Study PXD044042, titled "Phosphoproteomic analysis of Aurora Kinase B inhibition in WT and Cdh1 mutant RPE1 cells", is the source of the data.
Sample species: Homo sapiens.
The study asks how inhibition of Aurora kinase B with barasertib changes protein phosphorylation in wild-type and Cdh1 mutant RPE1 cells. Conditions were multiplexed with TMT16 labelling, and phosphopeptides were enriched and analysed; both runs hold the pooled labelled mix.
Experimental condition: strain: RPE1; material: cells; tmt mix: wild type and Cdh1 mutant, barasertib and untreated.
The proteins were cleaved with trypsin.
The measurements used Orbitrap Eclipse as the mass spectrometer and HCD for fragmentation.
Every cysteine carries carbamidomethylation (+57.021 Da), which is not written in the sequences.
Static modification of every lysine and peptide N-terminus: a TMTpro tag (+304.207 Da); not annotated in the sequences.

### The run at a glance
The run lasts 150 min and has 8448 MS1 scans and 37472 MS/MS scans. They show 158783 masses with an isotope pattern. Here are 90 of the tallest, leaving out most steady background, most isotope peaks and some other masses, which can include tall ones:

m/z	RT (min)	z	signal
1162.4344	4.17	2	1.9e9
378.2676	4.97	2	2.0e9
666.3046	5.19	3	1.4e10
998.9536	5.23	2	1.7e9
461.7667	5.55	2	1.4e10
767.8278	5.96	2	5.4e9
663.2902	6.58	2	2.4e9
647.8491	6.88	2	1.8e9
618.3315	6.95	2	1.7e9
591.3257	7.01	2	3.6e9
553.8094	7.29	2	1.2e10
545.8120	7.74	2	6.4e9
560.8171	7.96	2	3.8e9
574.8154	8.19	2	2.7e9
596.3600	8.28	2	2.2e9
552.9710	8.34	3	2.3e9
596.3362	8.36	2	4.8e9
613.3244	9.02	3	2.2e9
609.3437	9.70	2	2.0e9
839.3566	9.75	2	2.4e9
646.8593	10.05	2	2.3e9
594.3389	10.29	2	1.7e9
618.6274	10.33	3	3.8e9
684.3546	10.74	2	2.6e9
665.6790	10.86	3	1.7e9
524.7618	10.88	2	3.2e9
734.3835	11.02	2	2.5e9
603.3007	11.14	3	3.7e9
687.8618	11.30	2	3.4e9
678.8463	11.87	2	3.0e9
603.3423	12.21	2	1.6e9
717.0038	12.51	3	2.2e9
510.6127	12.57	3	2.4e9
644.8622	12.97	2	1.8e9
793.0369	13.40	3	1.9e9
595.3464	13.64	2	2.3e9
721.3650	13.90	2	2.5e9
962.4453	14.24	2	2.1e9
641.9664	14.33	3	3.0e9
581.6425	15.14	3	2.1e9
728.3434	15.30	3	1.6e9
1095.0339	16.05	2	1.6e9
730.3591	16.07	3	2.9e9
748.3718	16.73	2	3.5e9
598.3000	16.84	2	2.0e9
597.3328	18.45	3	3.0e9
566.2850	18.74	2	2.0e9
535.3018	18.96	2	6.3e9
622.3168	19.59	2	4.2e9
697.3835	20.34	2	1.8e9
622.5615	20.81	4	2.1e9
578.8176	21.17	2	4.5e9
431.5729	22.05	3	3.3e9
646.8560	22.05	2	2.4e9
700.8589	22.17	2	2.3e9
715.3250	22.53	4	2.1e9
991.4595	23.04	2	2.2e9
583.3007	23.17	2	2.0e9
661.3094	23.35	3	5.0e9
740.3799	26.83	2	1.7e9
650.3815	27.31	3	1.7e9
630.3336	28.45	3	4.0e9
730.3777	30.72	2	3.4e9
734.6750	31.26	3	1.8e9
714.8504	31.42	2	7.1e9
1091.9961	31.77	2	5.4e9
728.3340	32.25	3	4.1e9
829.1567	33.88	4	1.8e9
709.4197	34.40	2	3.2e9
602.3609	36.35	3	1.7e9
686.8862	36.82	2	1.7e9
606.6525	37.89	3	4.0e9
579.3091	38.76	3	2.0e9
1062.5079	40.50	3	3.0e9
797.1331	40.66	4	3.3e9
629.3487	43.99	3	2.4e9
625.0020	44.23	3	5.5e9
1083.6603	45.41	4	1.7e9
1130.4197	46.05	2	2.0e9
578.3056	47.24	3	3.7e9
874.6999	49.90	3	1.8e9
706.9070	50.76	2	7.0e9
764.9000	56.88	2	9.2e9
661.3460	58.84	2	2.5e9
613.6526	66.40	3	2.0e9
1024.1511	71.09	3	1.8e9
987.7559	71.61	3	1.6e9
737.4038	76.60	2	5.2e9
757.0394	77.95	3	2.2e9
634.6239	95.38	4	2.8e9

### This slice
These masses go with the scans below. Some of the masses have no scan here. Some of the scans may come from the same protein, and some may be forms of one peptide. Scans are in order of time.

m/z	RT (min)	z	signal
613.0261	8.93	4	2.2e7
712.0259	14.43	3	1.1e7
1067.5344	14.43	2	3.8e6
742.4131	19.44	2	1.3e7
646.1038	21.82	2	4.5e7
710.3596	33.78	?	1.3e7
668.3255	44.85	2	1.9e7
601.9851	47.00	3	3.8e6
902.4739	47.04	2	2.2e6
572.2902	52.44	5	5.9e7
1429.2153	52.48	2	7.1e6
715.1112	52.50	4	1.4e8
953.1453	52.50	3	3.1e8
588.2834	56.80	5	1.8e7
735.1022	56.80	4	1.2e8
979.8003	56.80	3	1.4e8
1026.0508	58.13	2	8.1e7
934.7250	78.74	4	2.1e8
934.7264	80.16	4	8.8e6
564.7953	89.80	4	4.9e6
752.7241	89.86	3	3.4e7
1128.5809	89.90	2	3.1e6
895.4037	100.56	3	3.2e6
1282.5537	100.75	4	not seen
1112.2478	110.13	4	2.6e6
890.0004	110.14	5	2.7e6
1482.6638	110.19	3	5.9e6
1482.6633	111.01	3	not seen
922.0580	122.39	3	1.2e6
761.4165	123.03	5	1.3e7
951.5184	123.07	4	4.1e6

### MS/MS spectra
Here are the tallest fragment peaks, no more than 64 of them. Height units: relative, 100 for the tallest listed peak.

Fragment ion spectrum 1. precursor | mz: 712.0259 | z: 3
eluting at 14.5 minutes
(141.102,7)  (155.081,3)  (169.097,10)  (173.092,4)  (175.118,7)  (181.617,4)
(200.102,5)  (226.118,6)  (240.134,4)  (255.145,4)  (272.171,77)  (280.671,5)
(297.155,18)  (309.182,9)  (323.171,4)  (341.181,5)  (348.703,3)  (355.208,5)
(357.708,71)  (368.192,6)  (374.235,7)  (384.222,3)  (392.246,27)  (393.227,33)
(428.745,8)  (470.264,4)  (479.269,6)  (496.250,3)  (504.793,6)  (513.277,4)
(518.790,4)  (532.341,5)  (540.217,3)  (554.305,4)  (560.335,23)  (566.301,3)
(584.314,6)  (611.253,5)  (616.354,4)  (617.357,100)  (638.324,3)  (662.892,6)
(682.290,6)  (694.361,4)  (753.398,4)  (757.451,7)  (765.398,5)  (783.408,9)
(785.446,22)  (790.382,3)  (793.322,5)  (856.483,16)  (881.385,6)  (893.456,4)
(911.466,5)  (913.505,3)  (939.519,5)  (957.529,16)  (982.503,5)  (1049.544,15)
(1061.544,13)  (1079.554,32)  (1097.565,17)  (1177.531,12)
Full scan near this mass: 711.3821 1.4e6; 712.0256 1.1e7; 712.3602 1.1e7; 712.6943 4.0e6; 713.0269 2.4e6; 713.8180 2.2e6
Best candidate: SPAGPAATPAQAQAAST[Phospho]PR (confident, 98%)
Source protein: Treacle protein (TCOF1, Q13428)
Fragment matches: 175.12: y1 +R; 272.17: y2 +P; 540.22: y4 +ST[Phospho]; 611.25: y5 +A; 682.29: y6 +A; 881.39: y8 +AQ; 1177.53: y11 +PAQ; 392.25: b1 +S; 560.34: b3 +PA; 617.36: b4 +G; 785.45: b6 +PA; 856.48: b7 +A; 957.53: b8 +T; 255.15: y2-NH3; 355.21: y3-H3PO4; 513.28: y5-H3PO4; 584.31: y6-H3PO4; 793.32: y7-NH3; 783.41: y8-H3PO4; 911.47: y9-H3PO4; 982.50: y10-H3PO4; 1079.55: y11-H3PO4; 939.52: b8-H2O; 532.34: a3; 757.45: a6; 141.10: internal PA-CO; 155.08: internal GP; 169.10: internal PA; 173.09: internal AT; 200.10: internal AQ; 226.12: internal PAG; 240.13: internal PAA; 297.16: internal PAQ; 323.17: internal PAGP; 341.18: internal PAAT; 368.19: internal PAQA; 496.25: internal PAQAQ

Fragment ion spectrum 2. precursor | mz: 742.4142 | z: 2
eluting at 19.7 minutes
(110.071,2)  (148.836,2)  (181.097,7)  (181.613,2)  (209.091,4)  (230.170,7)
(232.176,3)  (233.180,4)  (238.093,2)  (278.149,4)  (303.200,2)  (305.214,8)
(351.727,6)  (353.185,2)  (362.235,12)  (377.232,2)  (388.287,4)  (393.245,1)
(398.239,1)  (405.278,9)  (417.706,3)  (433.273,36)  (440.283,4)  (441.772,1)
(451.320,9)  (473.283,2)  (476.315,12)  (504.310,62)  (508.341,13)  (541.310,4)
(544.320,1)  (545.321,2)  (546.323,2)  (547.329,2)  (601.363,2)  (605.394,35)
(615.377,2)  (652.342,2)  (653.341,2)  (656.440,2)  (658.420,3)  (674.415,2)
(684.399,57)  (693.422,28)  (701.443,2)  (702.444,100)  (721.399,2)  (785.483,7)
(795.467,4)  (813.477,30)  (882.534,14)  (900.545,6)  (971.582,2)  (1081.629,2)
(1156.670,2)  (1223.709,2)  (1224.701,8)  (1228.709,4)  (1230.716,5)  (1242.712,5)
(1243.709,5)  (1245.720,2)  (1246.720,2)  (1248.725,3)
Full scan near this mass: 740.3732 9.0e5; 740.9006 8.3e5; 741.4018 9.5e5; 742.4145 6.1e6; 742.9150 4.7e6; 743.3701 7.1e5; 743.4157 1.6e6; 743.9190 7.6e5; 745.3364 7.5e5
Best candidate: GAAPT[Phospho]PPGK (confident, 99%)
Source protein: Treacle protein (TCOF1, Q13428)
Fragment matches: 451.32: y1 +K; 508.34: y2 +G; 605.39: y3 +P; 702.44: y4 +P; 351.73: y4²⁺; 362.24: b1 +G; 433.27: b2 +A; 504.31: b3 +A; 601.36: b4 +P; 785.48: y5-H3PO4; 393.25: y5-H3PO4²⁺; 882.53: y6-H3PO4; 441.77: y6-H3PO4²⁺; 684.40: b5-H3PO4; 405.28: a2; 476.32: a3; 693.42: precursor-H3PO4²⁺; 305.21: tag ion

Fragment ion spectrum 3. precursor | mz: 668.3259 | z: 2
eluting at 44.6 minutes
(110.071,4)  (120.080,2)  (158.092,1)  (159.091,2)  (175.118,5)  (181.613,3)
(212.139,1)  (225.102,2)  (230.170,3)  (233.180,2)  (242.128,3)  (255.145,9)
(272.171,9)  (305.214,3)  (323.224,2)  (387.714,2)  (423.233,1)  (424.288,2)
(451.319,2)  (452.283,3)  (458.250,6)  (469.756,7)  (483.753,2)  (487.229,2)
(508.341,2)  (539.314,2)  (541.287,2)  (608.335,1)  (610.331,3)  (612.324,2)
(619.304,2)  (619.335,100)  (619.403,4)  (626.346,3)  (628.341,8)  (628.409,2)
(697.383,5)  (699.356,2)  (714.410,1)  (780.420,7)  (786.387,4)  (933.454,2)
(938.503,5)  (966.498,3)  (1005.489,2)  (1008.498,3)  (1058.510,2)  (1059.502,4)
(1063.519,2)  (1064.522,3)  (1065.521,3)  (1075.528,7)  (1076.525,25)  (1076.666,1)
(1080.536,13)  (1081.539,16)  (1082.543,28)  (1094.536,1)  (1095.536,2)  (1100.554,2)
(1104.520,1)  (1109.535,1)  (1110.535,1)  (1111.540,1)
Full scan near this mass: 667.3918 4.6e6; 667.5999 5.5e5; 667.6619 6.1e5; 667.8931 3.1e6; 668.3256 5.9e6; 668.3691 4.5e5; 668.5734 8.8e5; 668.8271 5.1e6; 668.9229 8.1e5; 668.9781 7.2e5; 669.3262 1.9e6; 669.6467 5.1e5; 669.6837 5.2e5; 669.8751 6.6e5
Best candidate: FSSAT[Phospho]WPR (confident, 99%)
Source protein: Microtubule-actin cross-linking factor 1, isoforms 6/7 (MACF1, O94854)
Fragment matches: 175.12: y1 +R; 272.17: y2 +P; 458.25: y3 +W; 452.28: b1 +F; 539.31: b2 +S; 626.35: b3 +S; 697.38: b4 +A; 158.09: y1-NH3; 255.15: y2-NH3; 541.29: y4-H3PO4; 612.32: y5-H3PO4; 699.36: y6-H3PO4; 786.39: y7-H3PO4; 608.34: b3-H2O; 780.42: b5-H3PO4; 966.50: b6-H3PO4; 424.29: a1; 619.34: precursor-H3PO4²⁺; 120.08: imm(F); 159.09: imm(W); 305.21: tag ion

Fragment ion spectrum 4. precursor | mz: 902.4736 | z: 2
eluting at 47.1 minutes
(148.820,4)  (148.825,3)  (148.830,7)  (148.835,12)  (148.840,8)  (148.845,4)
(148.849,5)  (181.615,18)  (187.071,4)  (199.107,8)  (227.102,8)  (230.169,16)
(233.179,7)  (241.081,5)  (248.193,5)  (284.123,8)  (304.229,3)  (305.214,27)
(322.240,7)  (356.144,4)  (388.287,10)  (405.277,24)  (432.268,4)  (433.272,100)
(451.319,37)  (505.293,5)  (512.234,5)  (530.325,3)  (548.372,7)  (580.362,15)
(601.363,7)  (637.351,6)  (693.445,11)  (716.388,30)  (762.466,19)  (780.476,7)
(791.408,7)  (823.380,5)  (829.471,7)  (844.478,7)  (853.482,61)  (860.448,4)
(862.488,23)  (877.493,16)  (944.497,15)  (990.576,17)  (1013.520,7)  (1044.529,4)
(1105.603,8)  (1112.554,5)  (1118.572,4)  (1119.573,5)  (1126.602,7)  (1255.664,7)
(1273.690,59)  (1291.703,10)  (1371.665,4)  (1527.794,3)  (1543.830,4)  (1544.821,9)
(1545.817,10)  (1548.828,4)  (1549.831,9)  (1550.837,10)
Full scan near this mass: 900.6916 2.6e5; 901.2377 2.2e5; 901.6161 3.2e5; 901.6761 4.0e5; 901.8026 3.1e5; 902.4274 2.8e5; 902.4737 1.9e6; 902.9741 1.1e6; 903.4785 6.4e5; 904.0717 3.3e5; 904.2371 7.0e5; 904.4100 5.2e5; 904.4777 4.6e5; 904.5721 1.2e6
Best candidate: QPADLDS[Phospho]LEK (confident, 99%)
Source protein: Microtubule-actin cross-linking factor 1, isoforms 6/7 (MACF1, O94854)
Fragment matches: 451.32: y1 +K; 580.36: y2 +E; 693.45: y3 +L; 860.45: y4 +S[Phospho]; 1371.67: y9; 433.27: b1 +Q; 530.33: b2 +P; 601.36: b3 +A; 716.39: b4 +D; 829.47: b5 +L; 944.50: b6 +D; 762.47: y4-H3PO4; 877.49: y5-H3PO4; 990.58: y6-H3PO4; 1105.60: y7-H3PO4; 1273.69: y9-H3PO4; 637.35: y9-H3PO4²⁺; 1013.52: b7-H3PO4; 1126.60: b8-H3PO4; 405.28: a1; 853.48: precursor-H3PO4²⁺; 187.07: internal AD; 284.12: internal PAD; 512.23: internal PADLD; 305.21: tag ion

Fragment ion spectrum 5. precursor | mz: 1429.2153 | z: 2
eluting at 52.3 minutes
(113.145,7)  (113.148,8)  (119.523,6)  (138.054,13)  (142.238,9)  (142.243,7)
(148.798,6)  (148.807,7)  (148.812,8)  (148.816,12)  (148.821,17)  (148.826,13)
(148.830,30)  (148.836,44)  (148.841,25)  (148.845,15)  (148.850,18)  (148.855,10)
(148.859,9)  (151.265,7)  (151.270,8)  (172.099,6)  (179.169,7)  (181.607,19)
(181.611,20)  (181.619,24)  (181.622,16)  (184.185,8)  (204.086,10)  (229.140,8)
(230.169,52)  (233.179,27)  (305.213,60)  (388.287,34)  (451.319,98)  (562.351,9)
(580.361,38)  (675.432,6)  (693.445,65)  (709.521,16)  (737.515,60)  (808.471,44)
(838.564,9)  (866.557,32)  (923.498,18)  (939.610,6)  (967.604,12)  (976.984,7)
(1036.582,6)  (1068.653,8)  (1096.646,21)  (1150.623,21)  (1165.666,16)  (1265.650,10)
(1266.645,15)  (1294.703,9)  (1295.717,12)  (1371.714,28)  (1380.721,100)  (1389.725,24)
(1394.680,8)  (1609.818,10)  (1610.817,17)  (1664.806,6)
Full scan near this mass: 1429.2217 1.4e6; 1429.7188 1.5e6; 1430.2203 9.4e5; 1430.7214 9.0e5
Best candidate: KETES[Phospho]EAEDNLDDLEK (confident, 99%)
Source protein: Serine/arginine repetitive matrix protein 1 (SRRM1, Q8IYB3)
Fragment matches: 451.32: y1 +K; 580.36: y2 +E; 693.45: y3 +L; 808.47: y4 +D; 923.50: y5 +D; 1036.58: y6 +L; 1150.62: y7 +N; 1265.65: y8 +D; 737.52: b1 +K; 866.56: b2 +E; 967.60: b3 +T; 1096.65: b4 +E; 562.35: y2-H2O; 675.43: y3-H2O; 1165.67: b5-H3PO4; 1294.70: b6-H3PO4; 1609.82: b9-H3PO4; 709.52: a1; 838.56: a2; 939.61: a3; 1068.65: a4; 305.21: tag ion; 1266.65: y8 isotope; 1295.72: b6-H3PO4 isotope; 1610.82: b9-H3PO4 isotope

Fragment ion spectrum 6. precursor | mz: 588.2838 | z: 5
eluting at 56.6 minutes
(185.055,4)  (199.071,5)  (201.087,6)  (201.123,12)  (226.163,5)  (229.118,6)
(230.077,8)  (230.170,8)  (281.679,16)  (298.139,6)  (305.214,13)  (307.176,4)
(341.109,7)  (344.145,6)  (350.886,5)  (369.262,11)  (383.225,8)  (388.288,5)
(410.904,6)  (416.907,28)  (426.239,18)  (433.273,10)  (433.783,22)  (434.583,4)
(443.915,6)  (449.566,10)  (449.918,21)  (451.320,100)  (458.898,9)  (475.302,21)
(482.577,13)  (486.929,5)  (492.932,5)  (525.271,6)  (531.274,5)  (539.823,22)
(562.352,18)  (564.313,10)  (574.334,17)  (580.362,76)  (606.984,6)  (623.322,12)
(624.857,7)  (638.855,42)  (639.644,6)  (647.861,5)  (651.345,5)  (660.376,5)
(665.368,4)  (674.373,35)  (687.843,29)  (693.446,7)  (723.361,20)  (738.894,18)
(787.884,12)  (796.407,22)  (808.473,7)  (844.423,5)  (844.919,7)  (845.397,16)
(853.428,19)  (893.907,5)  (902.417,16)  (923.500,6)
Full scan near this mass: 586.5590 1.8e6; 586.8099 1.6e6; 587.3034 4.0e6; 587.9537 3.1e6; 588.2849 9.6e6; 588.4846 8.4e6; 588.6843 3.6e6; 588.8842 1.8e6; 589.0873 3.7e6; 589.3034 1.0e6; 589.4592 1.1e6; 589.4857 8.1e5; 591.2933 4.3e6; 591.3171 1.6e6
Relative to scan 5, the neutral mass is about 79.97 Da heavier. The peaks in common include that scan's y1, y2, y3, y4 and y5.
Best candidate: KET[Phospho]ES[Phospho]EAEDNLDDLEK (confident, 99%)
Source protein: Serine/arginine repetitive matrix protein 1 (SRRM1, Q8IYB3)
Fragment matches: 451.32: y1 +K; 226.16: y1²⁺; 580.36: y2 +E; 693.45: y3 +L; 808.47: y4 +D; 923.50: y5 +D; 369.26: b1²⁺ +K; 433.78: b2²⁺ +E; 562.35: y2-H2O; 281.68: y2-H2O²⁺; 475.30: b3-H3PO4²⁺; 539.82: b4-H3PO4²⁺; 623.32: b5-H3PO4²⁺; 687.84: b6-H3PO4²⁺; 723.36: b7-H3PO4²⁺; 787.88: b8-H3PO4²⁺; 845.40: b9-H3PO4²⁺; 902.42: b10-H3PO4²⁺; 201.09: internal EA; 201.12: internal LD-CO; 229.12: internal LD; 230.08: internal DN; 344.15: internal LDD; 305.21: tag ion

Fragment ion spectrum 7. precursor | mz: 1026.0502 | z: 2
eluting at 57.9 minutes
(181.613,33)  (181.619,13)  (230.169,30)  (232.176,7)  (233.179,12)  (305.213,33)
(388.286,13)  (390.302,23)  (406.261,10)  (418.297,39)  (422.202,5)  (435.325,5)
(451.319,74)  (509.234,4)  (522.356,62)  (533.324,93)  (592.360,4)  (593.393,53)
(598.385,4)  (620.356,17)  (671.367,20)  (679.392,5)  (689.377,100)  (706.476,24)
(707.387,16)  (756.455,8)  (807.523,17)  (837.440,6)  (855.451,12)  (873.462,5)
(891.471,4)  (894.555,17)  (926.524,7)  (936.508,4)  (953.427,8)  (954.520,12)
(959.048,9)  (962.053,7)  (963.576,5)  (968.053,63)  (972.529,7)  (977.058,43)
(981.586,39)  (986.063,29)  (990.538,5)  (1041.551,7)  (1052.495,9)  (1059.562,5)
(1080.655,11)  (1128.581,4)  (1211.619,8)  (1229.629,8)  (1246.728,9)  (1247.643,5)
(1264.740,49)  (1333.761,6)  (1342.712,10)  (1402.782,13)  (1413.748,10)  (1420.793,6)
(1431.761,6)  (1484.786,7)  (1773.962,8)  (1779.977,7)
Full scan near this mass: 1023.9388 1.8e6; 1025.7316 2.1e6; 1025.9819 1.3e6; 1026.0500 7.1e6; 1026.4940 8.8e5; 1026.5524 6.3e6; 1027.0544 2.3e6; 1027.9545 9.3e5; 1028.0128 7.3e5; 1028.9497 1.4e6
Best candidate: LDSS[Phospho]PSVSSTLAAK (confident, 98%)
Source protein: Treacle protein (TCOF1, Q13428)
Fragment matches: 451.32: y1 +K; 522.36: y2 +A; 593.39: y3 +A; 706.48: y4 +L; 807.52: y5 +T; 894.56: y6 +S; 981.59: y7 +S; 1080.66: y8 +V; 1264.74: y10 +PS; 418.30: b1 +L; 533.32: b2 +D; 620.36: b3 +S; 963.58: y7-H2O; 1246.73: y10-H2O; 1333.76: y11-H3PO4; 1420.79: y12-H3PO4; 689.38: b4-H3PO4; 873.46: b6-H3PO4; 953.43: b6-H2O; 972.53: b7-H3PO4; 1052.50: b7-H2O; 1059.56: b8-H3PO4; 1247.64: b10-H3PO4; 390.30: a1; 592.36: a3; 977.06: precursor-H3PO4²⁺; 305.21: tag ion

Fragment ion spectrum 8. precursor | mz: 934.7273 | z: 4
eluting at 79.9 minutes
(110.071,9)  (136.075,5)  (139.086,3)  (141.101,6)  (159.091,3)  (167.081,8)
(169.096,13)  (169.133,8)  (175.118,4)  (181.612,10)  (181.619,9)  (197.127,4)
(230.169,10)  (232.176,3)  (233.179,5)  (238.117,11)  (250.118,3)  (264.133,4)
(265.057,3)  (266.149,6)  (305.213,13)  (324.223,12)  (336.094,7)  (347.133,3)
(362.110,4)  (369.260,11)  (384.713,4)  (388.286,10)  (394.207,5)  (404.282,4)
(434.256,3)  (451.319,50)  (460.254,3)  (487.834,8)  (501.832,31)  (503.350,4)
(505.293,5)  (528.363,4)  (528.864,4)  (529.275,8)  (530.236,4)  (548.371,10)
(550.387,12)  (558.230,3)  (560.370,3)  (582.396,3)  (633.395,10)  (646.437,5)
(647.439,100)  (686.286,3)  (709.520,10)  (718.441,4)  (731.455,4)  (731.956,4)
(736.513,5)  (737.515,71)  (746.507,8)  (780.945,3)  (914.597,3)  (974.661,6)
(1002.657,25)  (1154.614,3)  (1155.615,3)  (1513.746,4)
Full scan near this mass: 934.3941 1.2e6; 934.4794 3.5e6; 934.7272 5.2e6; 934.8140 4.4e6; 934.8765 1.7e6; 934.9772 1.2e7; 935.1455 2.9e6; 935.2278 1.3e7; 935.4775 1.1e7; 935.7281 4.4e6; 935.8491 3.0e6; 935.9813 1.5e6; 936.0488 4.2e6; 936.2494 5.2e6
Best candidate: KPPAPPS[Phospho]PVQSQS[Phospho]PSTNWS[Phospho]PAVPVK (tentative, 45%); alternatively KPPAPPS[Phospho]PVQS[Phospho]QSPSTNWS[Phospho]PAVPVK (doubtful, 10%); alternatively KPPAPPS[Phospho]PVQSQSPS[Phospho]TNWS[Phospho]PAVPVK (doubtful, 10%); alternatively KPPAPPS[Phospho]PVQS[Phospho]QS[Phospho]PSTNWSPAVPVK (doubtful, 5%); alternatively something else (doubtful, 30%)
The peaks do not settle the modification site.
Source protein: Serine/arginine repetitive matrix protein 1 (SRRM1, Q8IYB3), if the peptide is right
Fragment matches (first sequence): 451.32: y1 +K; 550.39: y2 +V; 647.44: y3 +P; 324.22: y3²⁺; 746.51: y4 +V; 914.60: y6 +PA; 737.52: b1 +K; 369.26: b1²⁺; 1002.66: b4 +PPA; 501.83: b4²⁺; 633.40: b7-H3PO4²⁺; 731.46: b9-H3PO4²⁺; 709.52: a1; 974.66: a4; 141.10: internal PA-CO; 169.10: internal PA; 169.13: internal PV-CO; 197.13: internal PV; 265.06: internal PS[Phospho]; 266.15: internal PPA; 336.09: internal S[Phospho]PA; 362.11: internal PPS[Phospho]; 460.25: internal PPAPP; 558.23: internal PPS[Phospho]PV; 686.29: internal PPS[Phospho]PVQ; 159.09: imm(W); 305.21: tag ion; 731.96: b9-H3PO4²⁺ isotope

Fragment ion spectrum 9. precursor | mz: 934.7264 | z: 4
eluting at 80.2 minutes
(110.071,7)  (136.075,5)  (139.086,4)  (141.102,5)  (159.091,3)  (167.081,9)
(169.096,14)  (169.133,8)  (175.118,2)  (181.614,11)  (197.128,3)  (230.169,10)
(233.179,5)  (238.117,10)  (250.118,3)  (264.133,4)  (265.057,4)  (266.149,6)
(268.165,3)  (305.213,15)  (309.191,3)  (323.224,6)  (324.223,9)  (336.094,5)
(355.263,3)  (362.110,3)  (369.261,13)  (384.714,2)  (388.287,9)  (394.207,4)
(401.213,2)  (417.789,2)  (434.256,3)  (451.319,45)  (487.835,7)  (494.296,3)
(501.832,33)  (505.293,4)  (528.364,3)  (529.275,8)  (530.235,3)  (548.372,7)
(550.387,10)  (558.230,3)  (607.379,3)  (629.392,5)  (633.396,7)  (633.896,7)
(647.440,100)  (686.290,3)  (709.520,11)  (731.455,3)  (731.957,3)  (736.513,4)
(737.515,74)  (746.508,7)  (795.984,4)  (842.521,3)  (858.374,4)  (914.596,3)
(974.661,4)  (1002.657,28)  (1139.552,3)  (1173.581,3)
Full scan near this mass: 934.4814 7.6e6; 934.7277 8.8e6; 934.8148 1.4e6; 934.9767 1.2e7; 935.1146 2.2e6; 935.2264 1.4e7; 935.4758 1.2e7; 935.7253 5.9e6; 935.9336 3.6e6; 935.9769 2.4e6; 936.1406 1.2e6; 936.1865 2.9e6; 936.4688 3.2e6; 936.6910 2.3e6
Best candidate: KPPAPPS[Phospho]PVQSQS[Phospho]PSTNWS[Phospho]PAVPVK (tentative, 45%); alternatively KPPAPPS[Phospho]PVQS[Phospho]QSPSTNWS[Phospho]PAVPVK (doubtful, 10%); alternatively KPPAPPS[Phospho]PVQSQSPS[Phospho]TNWS[Phospho]PAVPVK (doubtful, 10%); alternatively KPPAPPS[Phospho]PVQS[Phospho]QS[Phospho]PSTNWSPAVPVK (doubtful, 5%); alternatively something else (doubtful, 30%)
The peaks do not settle the modification site.
Source protein: Serine/arginine repetitive matrix protein 1 (SRRM1, Q8IYB3), if the peptide is right
Fragment matches (first sequence): 451.32: y1 +K; 550.39: y2 +V; 647.44: y3 +P; 324.22: y3²⁺; 746.51: y4 +V; 914.60: y6 +PA; 737.52: b1 +K; 369.26: b1²⁺; 417.79: b2²⁺ +P; 1002.66: b4 +PA; 501.83: b4²⁺; 633.40: b7-H3PO4²⁺; 731.46: b9-H3PO4²⁺; 709.52: a1; 974.66: a4; 141.10: internal PA-CO; 169.10: internal PA; 169.13: internal PV-CO; 197.13: internal PV; 265.06: internal PS[Phospho]; 266.15: internal PPA; 268.17: internal PAV; 336.09: internal S[Phospho]PA; 362.11: internal PPS[Phospho]; 558.23: internal PPS[Phospho]PV; 686.29: internal PPS[Phospho]PVQ; 159.09: imm(W); 305.21: tag ion; 633.90: b7-H3PO4²⁺ isotope; 731.96: b9-H3PO4²⁺ isotope

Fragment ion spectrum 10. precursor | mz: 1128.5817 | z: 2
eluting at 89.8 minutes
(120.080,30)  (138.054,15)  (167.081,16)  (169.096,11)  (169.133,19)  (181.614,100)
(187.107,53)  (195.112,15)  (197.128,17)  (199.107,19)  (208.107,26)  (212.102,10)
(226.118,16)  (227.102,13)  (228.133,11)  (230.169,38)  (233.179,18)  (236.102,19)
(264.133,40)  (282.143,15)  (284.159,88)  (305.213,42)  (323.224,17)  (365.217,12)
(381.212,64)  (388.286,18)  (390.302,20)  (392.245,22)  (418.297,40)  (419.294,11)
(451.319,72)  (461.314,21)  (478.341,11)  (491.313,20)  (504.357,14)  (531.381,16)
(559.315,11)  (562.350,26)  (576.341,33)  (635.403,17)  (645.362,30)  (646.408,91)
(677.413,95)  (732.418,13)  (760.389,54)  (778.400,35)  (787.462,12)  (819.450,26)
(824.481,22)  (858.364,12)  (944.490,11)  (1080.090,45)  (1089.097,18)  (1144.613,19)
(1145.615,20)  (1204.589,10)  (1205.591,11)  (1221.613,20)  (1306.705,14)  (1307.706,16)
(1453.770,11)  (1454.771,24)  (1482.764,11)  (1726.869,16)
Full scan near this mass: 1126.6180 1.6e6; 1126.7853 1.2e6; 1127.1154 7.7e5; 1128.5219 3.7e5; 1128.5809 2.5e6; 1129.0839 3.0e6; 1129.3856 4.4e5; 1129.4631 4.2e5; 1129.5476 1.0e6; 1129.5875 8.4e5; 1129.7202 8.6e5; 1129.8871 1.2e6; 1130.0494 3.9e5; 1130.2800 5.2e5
Best candidate: RDS[Phospho]DSFLNIFPEK (leaning, 75%); alternatively RDSDS[Phospho]FLNIFPEK (doubtful, 20%)
The peaks do not settle the modification site.
Source protein: Microtubule-actin cross-linking factor 1, isoforms 6/7 (MACF1, O94854)
Fragment matches (first sequence): 451.32: y1 +K; 677.41: y3 +PE; 824.48: y4 +F; 461.31: b1 +R; 576.34: b2 +D; 858.36: b4 +S[Phospho]D; 562.35: y2-H2O; 559.32: b2-NH3; 645.36: b3-H3PO4; 760.39: b4-H3PO4; 1221.61: b8-H3PO4; 120.08: imm(F); 305.21: tag ion

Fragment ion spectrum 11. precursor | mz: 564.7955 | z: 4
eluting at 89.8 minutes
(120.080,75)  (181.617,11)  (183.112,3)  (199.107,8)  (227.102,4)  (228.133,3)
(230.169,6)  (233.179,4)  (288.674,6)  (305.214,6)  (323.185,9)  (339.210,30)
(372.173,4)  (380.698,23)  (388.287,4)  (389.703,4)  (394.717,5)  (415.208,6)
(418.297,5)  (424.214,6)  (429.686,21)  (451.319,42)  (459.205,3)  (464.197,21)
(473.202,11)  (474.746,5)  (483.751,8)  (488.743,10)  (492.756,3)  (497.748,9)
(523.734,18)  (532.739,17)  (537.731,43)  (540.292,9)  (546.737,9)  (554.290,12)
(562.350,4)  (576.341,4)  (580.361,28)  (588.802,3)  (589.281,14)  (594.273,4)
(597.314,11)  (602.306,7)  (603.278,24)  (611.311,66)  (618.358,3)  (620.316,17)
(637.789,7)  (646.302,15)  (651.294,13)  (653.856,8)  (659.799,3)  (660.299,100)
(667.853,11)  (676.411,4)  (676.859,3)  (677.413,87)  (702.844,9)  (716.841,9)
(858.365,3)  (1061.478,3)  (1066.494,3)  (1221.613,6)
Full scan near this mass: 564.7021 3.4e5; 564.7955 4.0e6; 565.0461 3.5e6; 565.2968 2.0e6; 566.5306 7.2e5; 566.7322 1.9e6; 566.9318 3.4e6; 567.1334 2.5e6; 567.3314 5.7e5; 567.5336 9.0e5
Best candidate: RDS[Phospho]DSFLNIFPEK (confident, 99%)
Source protein: Microtubule-actin cross-linking factor 1, isoforms 6/7 (MACF1, O94854)
Fragment matches: 451.32: y1 +K; 580.36: y2 +E; 677.41: y3 +P; 339.21: y3²⁺; 576.34: b2 +RD; 288.67: b2²⁺; 372.17: b3²⁺ +S[Phospho]; 858.37: b4 +D; 429.69: b4²⁺; 473.20: b5²⁺ +S; 546.74: b6²⁺ +F; 603.28: b7²⁺ +L; 660.30: b8²⁺ +N; 716.84: b9²⁺ +I; 562.35: y2-H2O; 323.19: b3-H3PO4²⁺; 380.70: b4-H3PO4²⁺; 424.21: b5-H3PO4²⁺; 464.20: b5-H2O²⁺; 497.75: b6-H3PO4²⁺; 537.73: b6-H2O²⁺; 554.29: b7-H3PO4²⁺; 594.27: b7-H2O²⁺; 1221.61: b8-H3PO4; 611.31: b8-H3PO4²⁺; 651.29: b8-H2O²⁺; 667.85: b9-H3PO4²⁺; 199.11: internal PE-CO; 227.10: internal PE; 228.13: internal LN; 120.08: imm(F); 305.21: tag ion

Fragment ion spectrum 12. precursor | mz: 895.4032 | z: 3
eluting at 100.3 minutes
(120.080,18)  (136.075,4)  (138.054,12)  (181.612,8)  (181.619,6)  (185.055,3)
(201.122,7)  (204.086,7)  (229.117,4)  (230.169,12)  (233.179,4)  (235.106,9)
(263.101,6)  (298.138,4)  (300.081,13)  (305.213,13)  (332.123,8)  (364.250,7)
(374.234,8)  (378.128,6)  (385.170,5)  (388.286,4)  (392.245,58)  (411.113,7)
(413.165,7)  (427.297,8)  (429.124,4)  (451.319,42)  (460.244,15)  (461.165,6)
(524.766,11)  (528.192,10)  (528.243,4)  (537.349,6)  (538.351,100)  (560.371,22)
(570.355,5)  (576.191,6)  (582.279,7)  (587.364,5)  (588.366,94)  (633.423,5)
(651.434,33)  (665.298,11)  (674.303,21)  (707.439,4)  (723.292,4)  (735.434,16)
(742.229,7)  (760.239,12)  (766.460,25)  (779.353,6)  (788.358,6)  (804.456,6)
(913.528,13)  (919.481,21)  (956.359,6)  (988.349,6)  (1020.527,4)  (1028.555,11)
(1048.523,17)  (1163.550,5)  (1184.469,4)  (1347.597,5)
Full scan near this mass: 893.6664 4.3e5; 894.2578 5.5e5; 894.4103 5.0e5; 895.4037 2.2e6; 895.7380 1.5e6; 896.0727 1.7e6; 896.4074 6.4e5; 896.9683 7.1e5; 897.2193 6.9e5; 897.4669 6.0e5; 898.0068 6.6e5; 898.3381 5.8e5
Best candidate: SPVFS[Phospho]DEDS[Phospho]DLDFDISK (confident, 99%)
Source protein: U3 small nucleolar ribonucleoprotein protein MPP10 (MPHOSPH10, O00566)
Fragment matches: 451.32: y1 +K; 538.35: y2 +S; 651.43: y3 +I; 766.46: y4 +D; 913.53: y5 +F; 1028.56: y6 +D; 392.25: b1 +S; 588.37: b3 +PV; 735.43: b4 +F; 633.42: y3-H2O; 570.36: b3-H2O; 804.46: b5-H3PO4; 919.48: b6-H3PO4; 1048.52: b7-H3PO4; 1163.55: b8-H3PO4; 364.25: a1; 560.37: a3; 707.44: a4; 201.12: internal IS; 229.12: internal DL; 235.11: internal DF-CO; 263.10: internal DF; 378.13: internal DFD; 120.08: imm(F); 305.21: tag ion

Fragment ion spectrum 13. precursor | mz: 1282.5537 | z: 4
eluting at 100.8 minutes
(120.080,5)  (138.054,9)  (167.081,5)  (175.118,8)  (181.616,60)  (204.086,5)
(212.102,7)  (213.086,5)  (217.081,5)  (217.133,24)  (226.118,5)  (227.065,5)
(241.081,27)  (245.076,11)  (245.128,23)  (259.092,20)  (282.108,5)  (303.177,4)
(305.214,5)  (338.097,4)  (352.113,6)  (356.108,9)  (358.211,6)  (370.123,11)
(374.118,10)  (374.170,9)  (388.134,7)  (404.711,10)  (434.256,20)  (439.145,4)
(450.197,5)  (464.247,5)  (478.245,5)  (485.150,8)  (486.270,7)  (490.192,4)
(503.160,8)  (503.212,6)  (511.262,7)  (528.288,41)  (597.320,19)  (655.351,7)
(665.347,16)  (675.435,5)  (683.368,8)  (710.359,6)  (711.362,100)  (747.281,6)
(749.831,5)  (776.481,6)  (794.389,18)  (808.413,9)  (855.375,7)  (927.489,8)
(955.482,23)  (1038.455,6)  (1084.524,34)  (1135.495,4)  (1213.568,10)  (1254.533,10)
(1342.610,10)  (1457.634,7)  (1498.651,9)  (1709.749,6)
Best candidate: unassigned

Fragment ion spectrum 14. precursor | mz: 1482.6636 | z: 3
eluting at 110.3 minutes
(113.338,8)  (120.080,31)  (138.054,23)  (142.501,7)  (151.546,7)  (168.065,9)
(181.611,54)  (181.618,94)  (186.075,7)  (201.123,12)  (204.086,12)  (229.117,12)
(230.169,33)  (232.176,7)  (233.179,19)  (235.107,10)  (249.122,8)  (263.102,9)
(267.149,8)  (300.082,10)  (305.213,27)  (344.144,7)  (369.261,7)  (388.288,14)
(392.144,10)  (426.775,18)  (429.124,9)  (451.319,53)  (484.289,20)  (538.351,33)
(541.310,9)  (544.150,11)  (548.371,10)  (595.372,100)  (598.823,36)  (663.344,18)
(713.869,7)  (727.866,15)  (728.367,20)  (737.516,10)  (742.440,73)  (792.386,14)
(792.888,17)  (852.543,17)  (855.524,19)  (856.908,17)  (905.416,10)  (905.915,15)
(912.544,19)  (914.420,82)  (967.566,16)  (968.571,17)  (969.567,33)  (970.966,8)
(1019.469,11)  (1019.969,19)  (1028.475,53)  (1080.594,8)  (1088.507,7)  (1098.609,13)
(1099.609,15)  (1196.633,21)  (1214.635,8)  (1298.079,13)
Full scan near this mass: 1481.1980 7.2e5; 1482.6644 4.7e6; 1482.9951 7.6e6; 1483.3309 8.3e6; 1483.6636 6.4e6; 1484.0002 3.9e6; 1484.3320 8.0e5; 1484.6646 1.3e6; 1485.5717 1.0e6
Best candidate: KDDNDEEEEDIDFFEDIDS[Phospho]DEDEGGLFGSK (confident, 99%)
Source protein: U3 small nucleolar ribonucleoprotein protein MPP10 (MPHOSPH10, O00566)
Fragment matches: 451.32: y1 +K; 538.35: y2 +S; 595.37: y3 +G; 742.44: y4 +F; 855.52: y5 +L; 912.54: y6 +G; 969.57: y7 +G; 1098.61: y8 +E; 737.52: b1 +K; 369.26: b1²⁺; 852.54: b2 +D; 426.78: b2²⁺; 967.57: b3 +D; 484.29: b3²⁺; 541.31: b4²⁺ +N; 1196.63: b5 +D; 598.82: b5²⁺; 663.34: b6²⁺ +E; 727.87: b7²⁺ +E; 792.39: b8²⁺ +E; 856.91: b9²⁺ +E; 914.42: b10²⁺ +D; 970.97: b11²⁺ +I; 1028.48: b12²⁺ +D; 1080.59: y8-H2O; 905.42: b10-H2O²⁺; 905.92: b10-NH3²⁺; 1019.47: b12-H2O²⁺; 1019.97: b12-NH3²⁺; 201.12: internal DI-CO; 229.12: internal DI; 235.11: internal DF-CO; 263.10: internal DF; 344.14: internal DID; 392.14: internal FED; 120.08: imm(F); 305.21: tag ion; 728.37: b7²⁺ isotope; 792.89: b8²⁺ isotope; 968.57: b3 isotope; 1099.61: y8 isotope

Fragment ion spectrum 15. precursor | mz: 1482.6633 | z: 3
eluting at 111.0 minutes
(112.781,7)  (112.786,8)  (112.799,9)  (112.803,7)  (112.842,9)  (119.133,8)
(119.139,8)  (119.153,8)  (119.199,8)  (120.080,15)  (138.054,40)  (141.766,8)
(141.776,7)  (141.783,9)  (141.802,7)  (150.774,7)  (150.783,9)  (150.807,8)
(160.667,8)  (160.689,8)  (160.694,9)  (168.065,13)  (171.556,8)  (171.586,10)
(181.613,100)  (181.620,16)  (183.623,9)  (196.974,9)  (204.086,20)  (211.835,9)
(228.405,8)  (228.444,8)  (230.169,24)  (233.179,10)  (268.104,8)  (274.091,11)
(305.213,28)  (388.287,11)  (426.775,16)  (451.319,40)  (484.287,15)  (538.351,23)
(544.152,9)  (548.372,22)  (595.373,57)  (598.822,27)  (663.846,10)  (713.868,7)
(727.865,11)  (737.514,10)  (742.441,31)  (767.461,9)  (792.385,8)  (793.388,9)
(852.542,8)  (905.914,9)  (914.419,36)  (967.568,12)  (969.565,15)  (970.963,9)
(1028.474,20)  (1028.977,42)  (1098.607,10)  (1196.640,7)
The same precursor as scan 14. Recurring here: scan 14's b11²⁺, b12²⁺, y1, y2, y3, y4, y7 and y8.
Best candidate: KDDNDEEEEDIDFFEDIDS[Phospho]DEDEGGLFGSK (confident, 99%)
Source protein: U3 small nucleolar ribonucleoprotein protein MPP10 (MPHOSPH10, O00566)
Fragment matches: 451.32: y1 +K; 538.35: y2 +S; 595.37: y3 +G; 742.44: y4 +F; 969.57: y7 +GGL; 1098.61: y8 +E; 737.51: b1 +K; 852.54: b2 +D; 426.78: b2²⁺; 967.57: b3 +D; 484.29: b3²⁺; 1196.64: b5 +ND; 598.82: b5²⁺; 727.87: b7²⁺ +EE; 792.39: b8²⁺ +E; 914.42: b10²⁺ +ED; 970.96: b11²⁺ +I; 1028.47: b12²⁺ +D; 905.91: b10-NH3²⁺; 120.08: imm(F); 305.21: tag ion; 1028.98: b12²⁺ isotope

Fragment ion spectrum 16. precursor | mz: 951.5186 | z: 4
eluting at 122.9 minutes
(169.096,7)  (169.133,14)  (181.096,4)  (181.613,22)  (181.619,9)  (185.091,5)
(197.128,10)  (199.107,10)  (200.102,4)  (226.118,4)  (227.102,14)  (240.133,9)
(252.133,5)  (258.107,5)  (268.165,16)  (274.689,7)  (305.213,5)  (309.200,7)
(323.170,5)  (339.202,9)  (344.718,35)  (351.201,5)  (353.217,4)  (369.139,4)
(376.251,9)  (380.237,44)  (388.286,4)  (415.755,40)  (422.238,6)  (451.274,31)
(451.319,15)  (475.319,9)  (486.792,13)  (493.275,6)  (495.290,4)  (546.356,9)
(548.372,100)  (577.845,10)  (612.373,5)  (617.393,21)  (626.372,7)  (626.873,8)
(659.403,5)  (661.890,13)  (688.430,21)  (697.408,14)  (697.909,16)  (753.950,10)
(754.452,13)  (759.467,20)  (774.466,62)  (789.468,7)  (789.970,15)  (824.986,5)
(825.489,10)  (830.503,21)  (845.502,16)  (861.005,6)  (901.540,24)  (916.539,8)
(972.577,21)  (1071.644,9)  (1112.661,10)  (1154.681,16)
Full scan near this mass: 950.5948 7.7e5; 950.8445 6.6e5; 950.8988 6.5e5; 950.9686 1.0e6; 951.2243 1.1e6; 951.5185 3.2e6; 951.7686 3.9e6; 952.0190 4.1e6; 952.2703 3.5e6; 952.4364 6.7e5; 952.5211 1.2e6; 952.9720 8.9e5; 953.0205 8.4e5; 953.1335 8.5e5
Best candidate: AVAAAAAAAVT[Phospho]PAAIAAATTTLAQEEPVAAPEPK (confident, 99%)
Source protein: Serine/arginine repetitive matrix protein 1 (SRRM1, Q8IYB3)
Fragment matches: 451.32: y1 +K; 548.37: y2 +P; 274.69: y2²⁺; 774.47: y4 +PE; 845.50: y5 +A; 916.54: y6 +A; 1112.66: y8 +PV; 376.25: b1 +A; 475.32: b2 +V; 546.36: b3 +A; 617.39: b4 +A; 688.43: b5 +A; 759.47: b6 +A; 830.50: b7 +A; 901.54: b8 +A; 972.58: b9 +A; 1071.64: b10 +V; 659.40: y3-H2O; 1154.68: b11-H3PO4; 169.10: internal PA; 169.13: internal PV-CO; 197.13: internal PV; 199.11: internal EP-CO; 200.10: internal AQ; 227.10: internal EP; 240.13: internal PAA; 258.11: internal QE; 268.17: internal PVA; 339.20: internal PVAA; 353.22: internal PAAI; 495.29: internal PAAIAA; 305.21: tag ion

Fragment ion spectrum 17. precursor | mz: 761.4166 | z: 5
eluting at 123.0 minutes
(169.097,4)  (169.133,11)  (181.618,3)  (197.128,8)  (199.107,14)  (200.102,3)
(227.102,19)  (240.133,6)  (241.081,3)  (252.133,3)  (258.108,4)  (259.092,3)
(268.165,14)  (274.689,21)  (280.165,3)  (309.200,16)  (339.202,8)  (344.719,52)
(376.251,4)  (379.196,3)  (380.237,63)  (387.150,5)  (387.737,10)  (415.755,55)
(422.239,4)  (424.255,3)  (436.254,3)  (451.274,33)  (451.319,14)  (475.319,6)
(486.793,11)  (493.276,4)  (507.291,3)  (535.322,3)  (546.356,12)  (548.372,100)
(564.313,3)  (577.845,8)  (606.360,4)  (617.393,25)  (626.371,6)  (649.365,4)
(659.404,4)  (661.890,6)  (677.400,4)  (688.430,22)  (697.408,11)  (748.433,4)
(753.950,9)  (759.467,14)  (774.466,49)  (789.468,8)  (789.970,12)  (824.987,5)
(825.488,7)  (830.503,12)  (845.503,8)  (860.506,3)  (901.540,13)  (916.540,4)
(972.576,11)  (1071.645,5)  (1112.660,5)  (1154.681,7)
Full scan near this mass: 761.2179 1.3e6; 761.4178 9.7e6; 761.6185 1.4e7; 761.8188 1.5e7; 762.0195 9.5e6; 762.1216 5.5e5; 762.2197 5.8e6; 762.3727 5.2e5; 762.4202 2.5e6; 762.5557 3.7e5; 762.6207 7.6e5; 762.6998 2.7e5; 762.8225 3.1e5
The same neutral mass as scan 16, in a different charge state and at about the same time. Recurring here: scan 16's b10, y1, y2, y2²⁺, y4, y5, y6 and y8.
Best candidate: AVAAAAAAAVT[Phospho]PAAIAAATTTLAQEEPVAAPEPK (confident, 99%)
Source protein: Serine/arginine repetitive matrix protein 1 (SRRM1, Q8IYB3)
Fragment matches: 451.32: y1 +K; 548.37: y2 +P; 274.69: y2²⁺; 774.47: y4 +PE; 387.74: y4²⁺; 845.50: y5 +A; 916.54: y6 +A; 1112.66: y8 +PV; 376.25: b1 +A; 475.32: b2 +V; 546.36: b3 +A; 617.39: b4 +A; 688.43: b5 +A; 759.47: b6 +A; 830.50: b7 +A; 901.54: b8 +A; 972.58: b9 +A; 1071.65: b10 +V; 659.40: y3-H2O; 1154.68: b11-H3PO4; 169.10: internal PA; 169.13: internal PV-CO; 197.13: internal PV; 199.11: internal EP-CO; 200.10: internal AQ; 227.10: internal EP; 240.13: internal PAA; 241.08: internal EE-H2O; 258.11: internal QE; 259.09: internal EE; 268.17: internal PVA; 339.20: internal PVAA; 387.15: internal QEE; 424.26: internal PAAIA; 436.25: internal PVAAP

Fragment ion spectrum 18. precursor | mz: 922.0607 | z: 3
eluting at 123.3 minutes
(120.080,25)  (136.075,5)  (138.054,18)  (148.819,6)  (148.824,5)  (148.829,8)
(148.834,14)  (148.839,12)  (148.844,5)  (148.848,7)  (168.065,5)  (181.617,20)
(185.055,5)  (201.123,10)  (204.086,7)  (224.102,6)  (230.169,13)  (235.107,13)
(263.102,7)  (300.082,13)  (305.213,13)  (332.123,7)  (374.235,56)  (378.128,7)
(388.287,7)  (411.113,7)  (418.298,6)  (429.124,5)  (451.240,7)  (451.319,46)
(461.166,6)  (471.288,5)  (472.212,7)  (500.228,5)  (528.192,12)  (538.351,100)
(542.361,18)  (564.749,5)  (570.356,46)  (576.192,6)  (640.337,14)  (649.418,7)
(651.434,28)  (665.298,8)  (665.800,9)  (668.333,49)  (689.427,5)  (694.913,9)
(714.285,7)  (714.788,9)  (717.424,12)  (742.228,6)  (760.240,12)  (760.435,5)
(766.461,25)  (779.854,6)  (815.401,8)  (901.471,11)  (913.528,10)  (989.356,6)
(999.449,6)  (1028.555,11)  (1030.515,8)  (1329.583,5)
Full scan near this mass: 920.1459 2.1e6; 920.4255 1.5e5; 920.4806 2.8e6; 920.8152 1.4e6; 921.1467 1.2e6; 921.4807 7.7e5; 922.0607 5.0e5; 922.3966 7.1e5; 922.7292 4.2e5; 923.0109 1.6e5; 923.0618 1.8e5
Compared with scan 12, this peptide measures about 79.97 Da heavier. Shared peaks include scan 12's y1, y2, y3, y4, y5 and y6. Moved by the same mass: scan 12's b1 to 472.21, b3 to 668.33, b4 to 815.40.
Best candidate: S[Phospho]PVFS[Phospho]DEDS[Phospho]DLDFDISK (confident, 99%)
Source protein: U3 small nucleolar ribonucleoprotein protein MPP10 (MPHOSPH10, O00566)
Fragment matches: 451.32: y1 +K; 538.35: y2 +S; 651.43: y3 +I; 766.46: y4 +D; 913.53: y5 +F; 1028.56: y6 +D; 472.21: b1 +S[Phospho]; 668.33: b3 +PV; 815.40: b4 +F; 471.29: b2-H3PO4; 570.36: b3-H3PO4; 717.42: b4-H3PO4; 999.45: b6-H3PO4; 640.34: a3; 201.12: internal IS; 235.11: internal DF-CO; 263.10: internal DF; 378.13: internal DFD; 120.08: imm(F); 305.21: tag ion

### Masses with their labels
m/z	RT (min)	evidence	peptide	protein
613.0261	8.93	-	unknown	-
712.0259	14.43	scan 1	SPAGPAATPAQAQAAST[Phospho]PR	TCOF1
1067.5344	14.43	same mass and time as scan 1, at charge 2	SPAGPAATPAQAQAAST[Phospho]PR	TCOF1
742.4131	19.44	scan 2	GAAPT[Phospho]PPGK	TCOF1
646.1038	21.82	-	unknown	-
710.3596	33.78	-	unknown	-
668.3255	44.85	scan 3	FSSAT[Phospho]WPR	MACF1
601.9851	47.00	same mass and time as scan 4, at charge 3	QPADLDS[Phospho]LEK	MACF1
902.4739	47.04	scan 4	QPADLDS[Phospho]LEK	MACF1
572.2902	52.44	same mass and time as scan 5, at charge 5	KETES[Phospho]EAEDNLDDLEK	SRRM1
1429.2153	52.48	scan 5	KETES[Phospho]EAEDNLDDLEK	SRRM1
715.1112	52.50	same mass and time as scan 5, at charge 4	KETES[Phospho]EAEDNLDDLEK	SRRM1
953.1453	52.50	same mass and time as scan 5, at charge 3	KETES[Phospho]EAEDNLDDLEK	SRRM1
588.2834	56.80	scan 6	KET[Phospho]ES[Phospho]EAEDNLDDLEK	SRRM1
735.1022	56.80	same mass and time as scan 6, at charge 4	KET[Phospho]ES[Phospho]EAEDNLDDLEK	SRRM1
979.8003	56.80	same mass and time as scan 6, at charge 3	KET[Phospho]ES[Phospho]EAEDNLDDLEK	SRRM1
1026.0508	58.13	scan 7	LDSS[Phospho]PSVSSTLAAK	TCOF1
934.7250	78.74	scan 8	KPPAPPS[Phospho]PVQSQS[Phospho]PSTNWS[Phospho]PAVPVK (only a guess)	SRRM1, if the peptide is right
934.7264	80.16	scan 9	KPPAPPS[Phospho]PVQSQS[Phospho]PSTNWS[Phospho]PAVPVK (only a guess)	SRRM1, if the peptide is right
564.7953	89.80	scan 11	RDS[Phospho]DSFLNIFPEK	MACF1
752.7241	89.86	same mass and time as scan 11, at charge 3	RDS[Phospho]DSFLNIFPEK	MACF1
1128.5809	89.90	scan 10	RDS[Phospho]DSFLNIFPEK (site uncertain)	MACF1
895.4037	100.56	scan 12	SPVFS[Phospho]DEDS[Phospho]DLDFDISK	MPHOSPH10
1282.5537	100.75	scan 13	unknown	-
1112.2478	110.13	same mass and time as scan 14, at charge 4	KDDNDEEEEDIDFFEDIDS[Phospho]DEDEGGLFGSK	MPHOSPH10
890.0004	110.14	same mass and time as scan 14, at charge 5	KDDNDEEEEDIDFFEDIDS[Phospho]DEDEGGLFGSK	MPHOSPH10
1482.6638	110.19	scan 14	KDDNDEEEEDIDFFEDIDS[Phospho]DEDEGGLFGSK	MPHOSPH10
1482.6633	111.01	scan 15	KDDNDEEEEDIDFFEDIDS[Phospho]DEDEGGLFGSK	MPHOSPH10
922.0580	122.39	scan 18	S[Phospho]PVFS[Phospho]DEDS[Phospho]DLDFDISK	MPHOSPH10
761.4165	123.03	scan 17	AVAAAAAAAVT[Phospho]PAAIAAATTTLAQEEPVAAPEPK	SRRM1
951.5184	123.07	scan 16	AVAAAAAAAVT[Phospho]PAAIAAATTTLAQEEPVAAPEPK	SRRM1

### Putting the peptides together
- Scans 1, 2 and 7: 3 peptides of Treacle protein (TCOF1, Q13428). These scans cover residues 910-918, 967-985 and 1225-1238 of its 1488 residues.
- Scans 3, 4, 10 and 11: 3 peptides of Microtubule-actin cross-linking factor 1, isoforms 6/7 (MACF1, O94854). These scans cover residues 254-261, 588-597 and 800-812 of its 3515 residues.
- Scans 5, 6, 16 and 17: 2 peptides of Serine/arginine repetitive matrix protein 1 (SRRM1, Q8IYB3). These scans cover residues 836-885 of its 904 residues. Scans 8 and 9 may belong here too.
- Scans 12, 14, 15 and 18: 2 peptides of U3 small nucleolar ribonucleoprotein protein MPP10 (MPHOSPH10, O00566). These scans cover residues 163-179 and 224-253 of its 681 residues.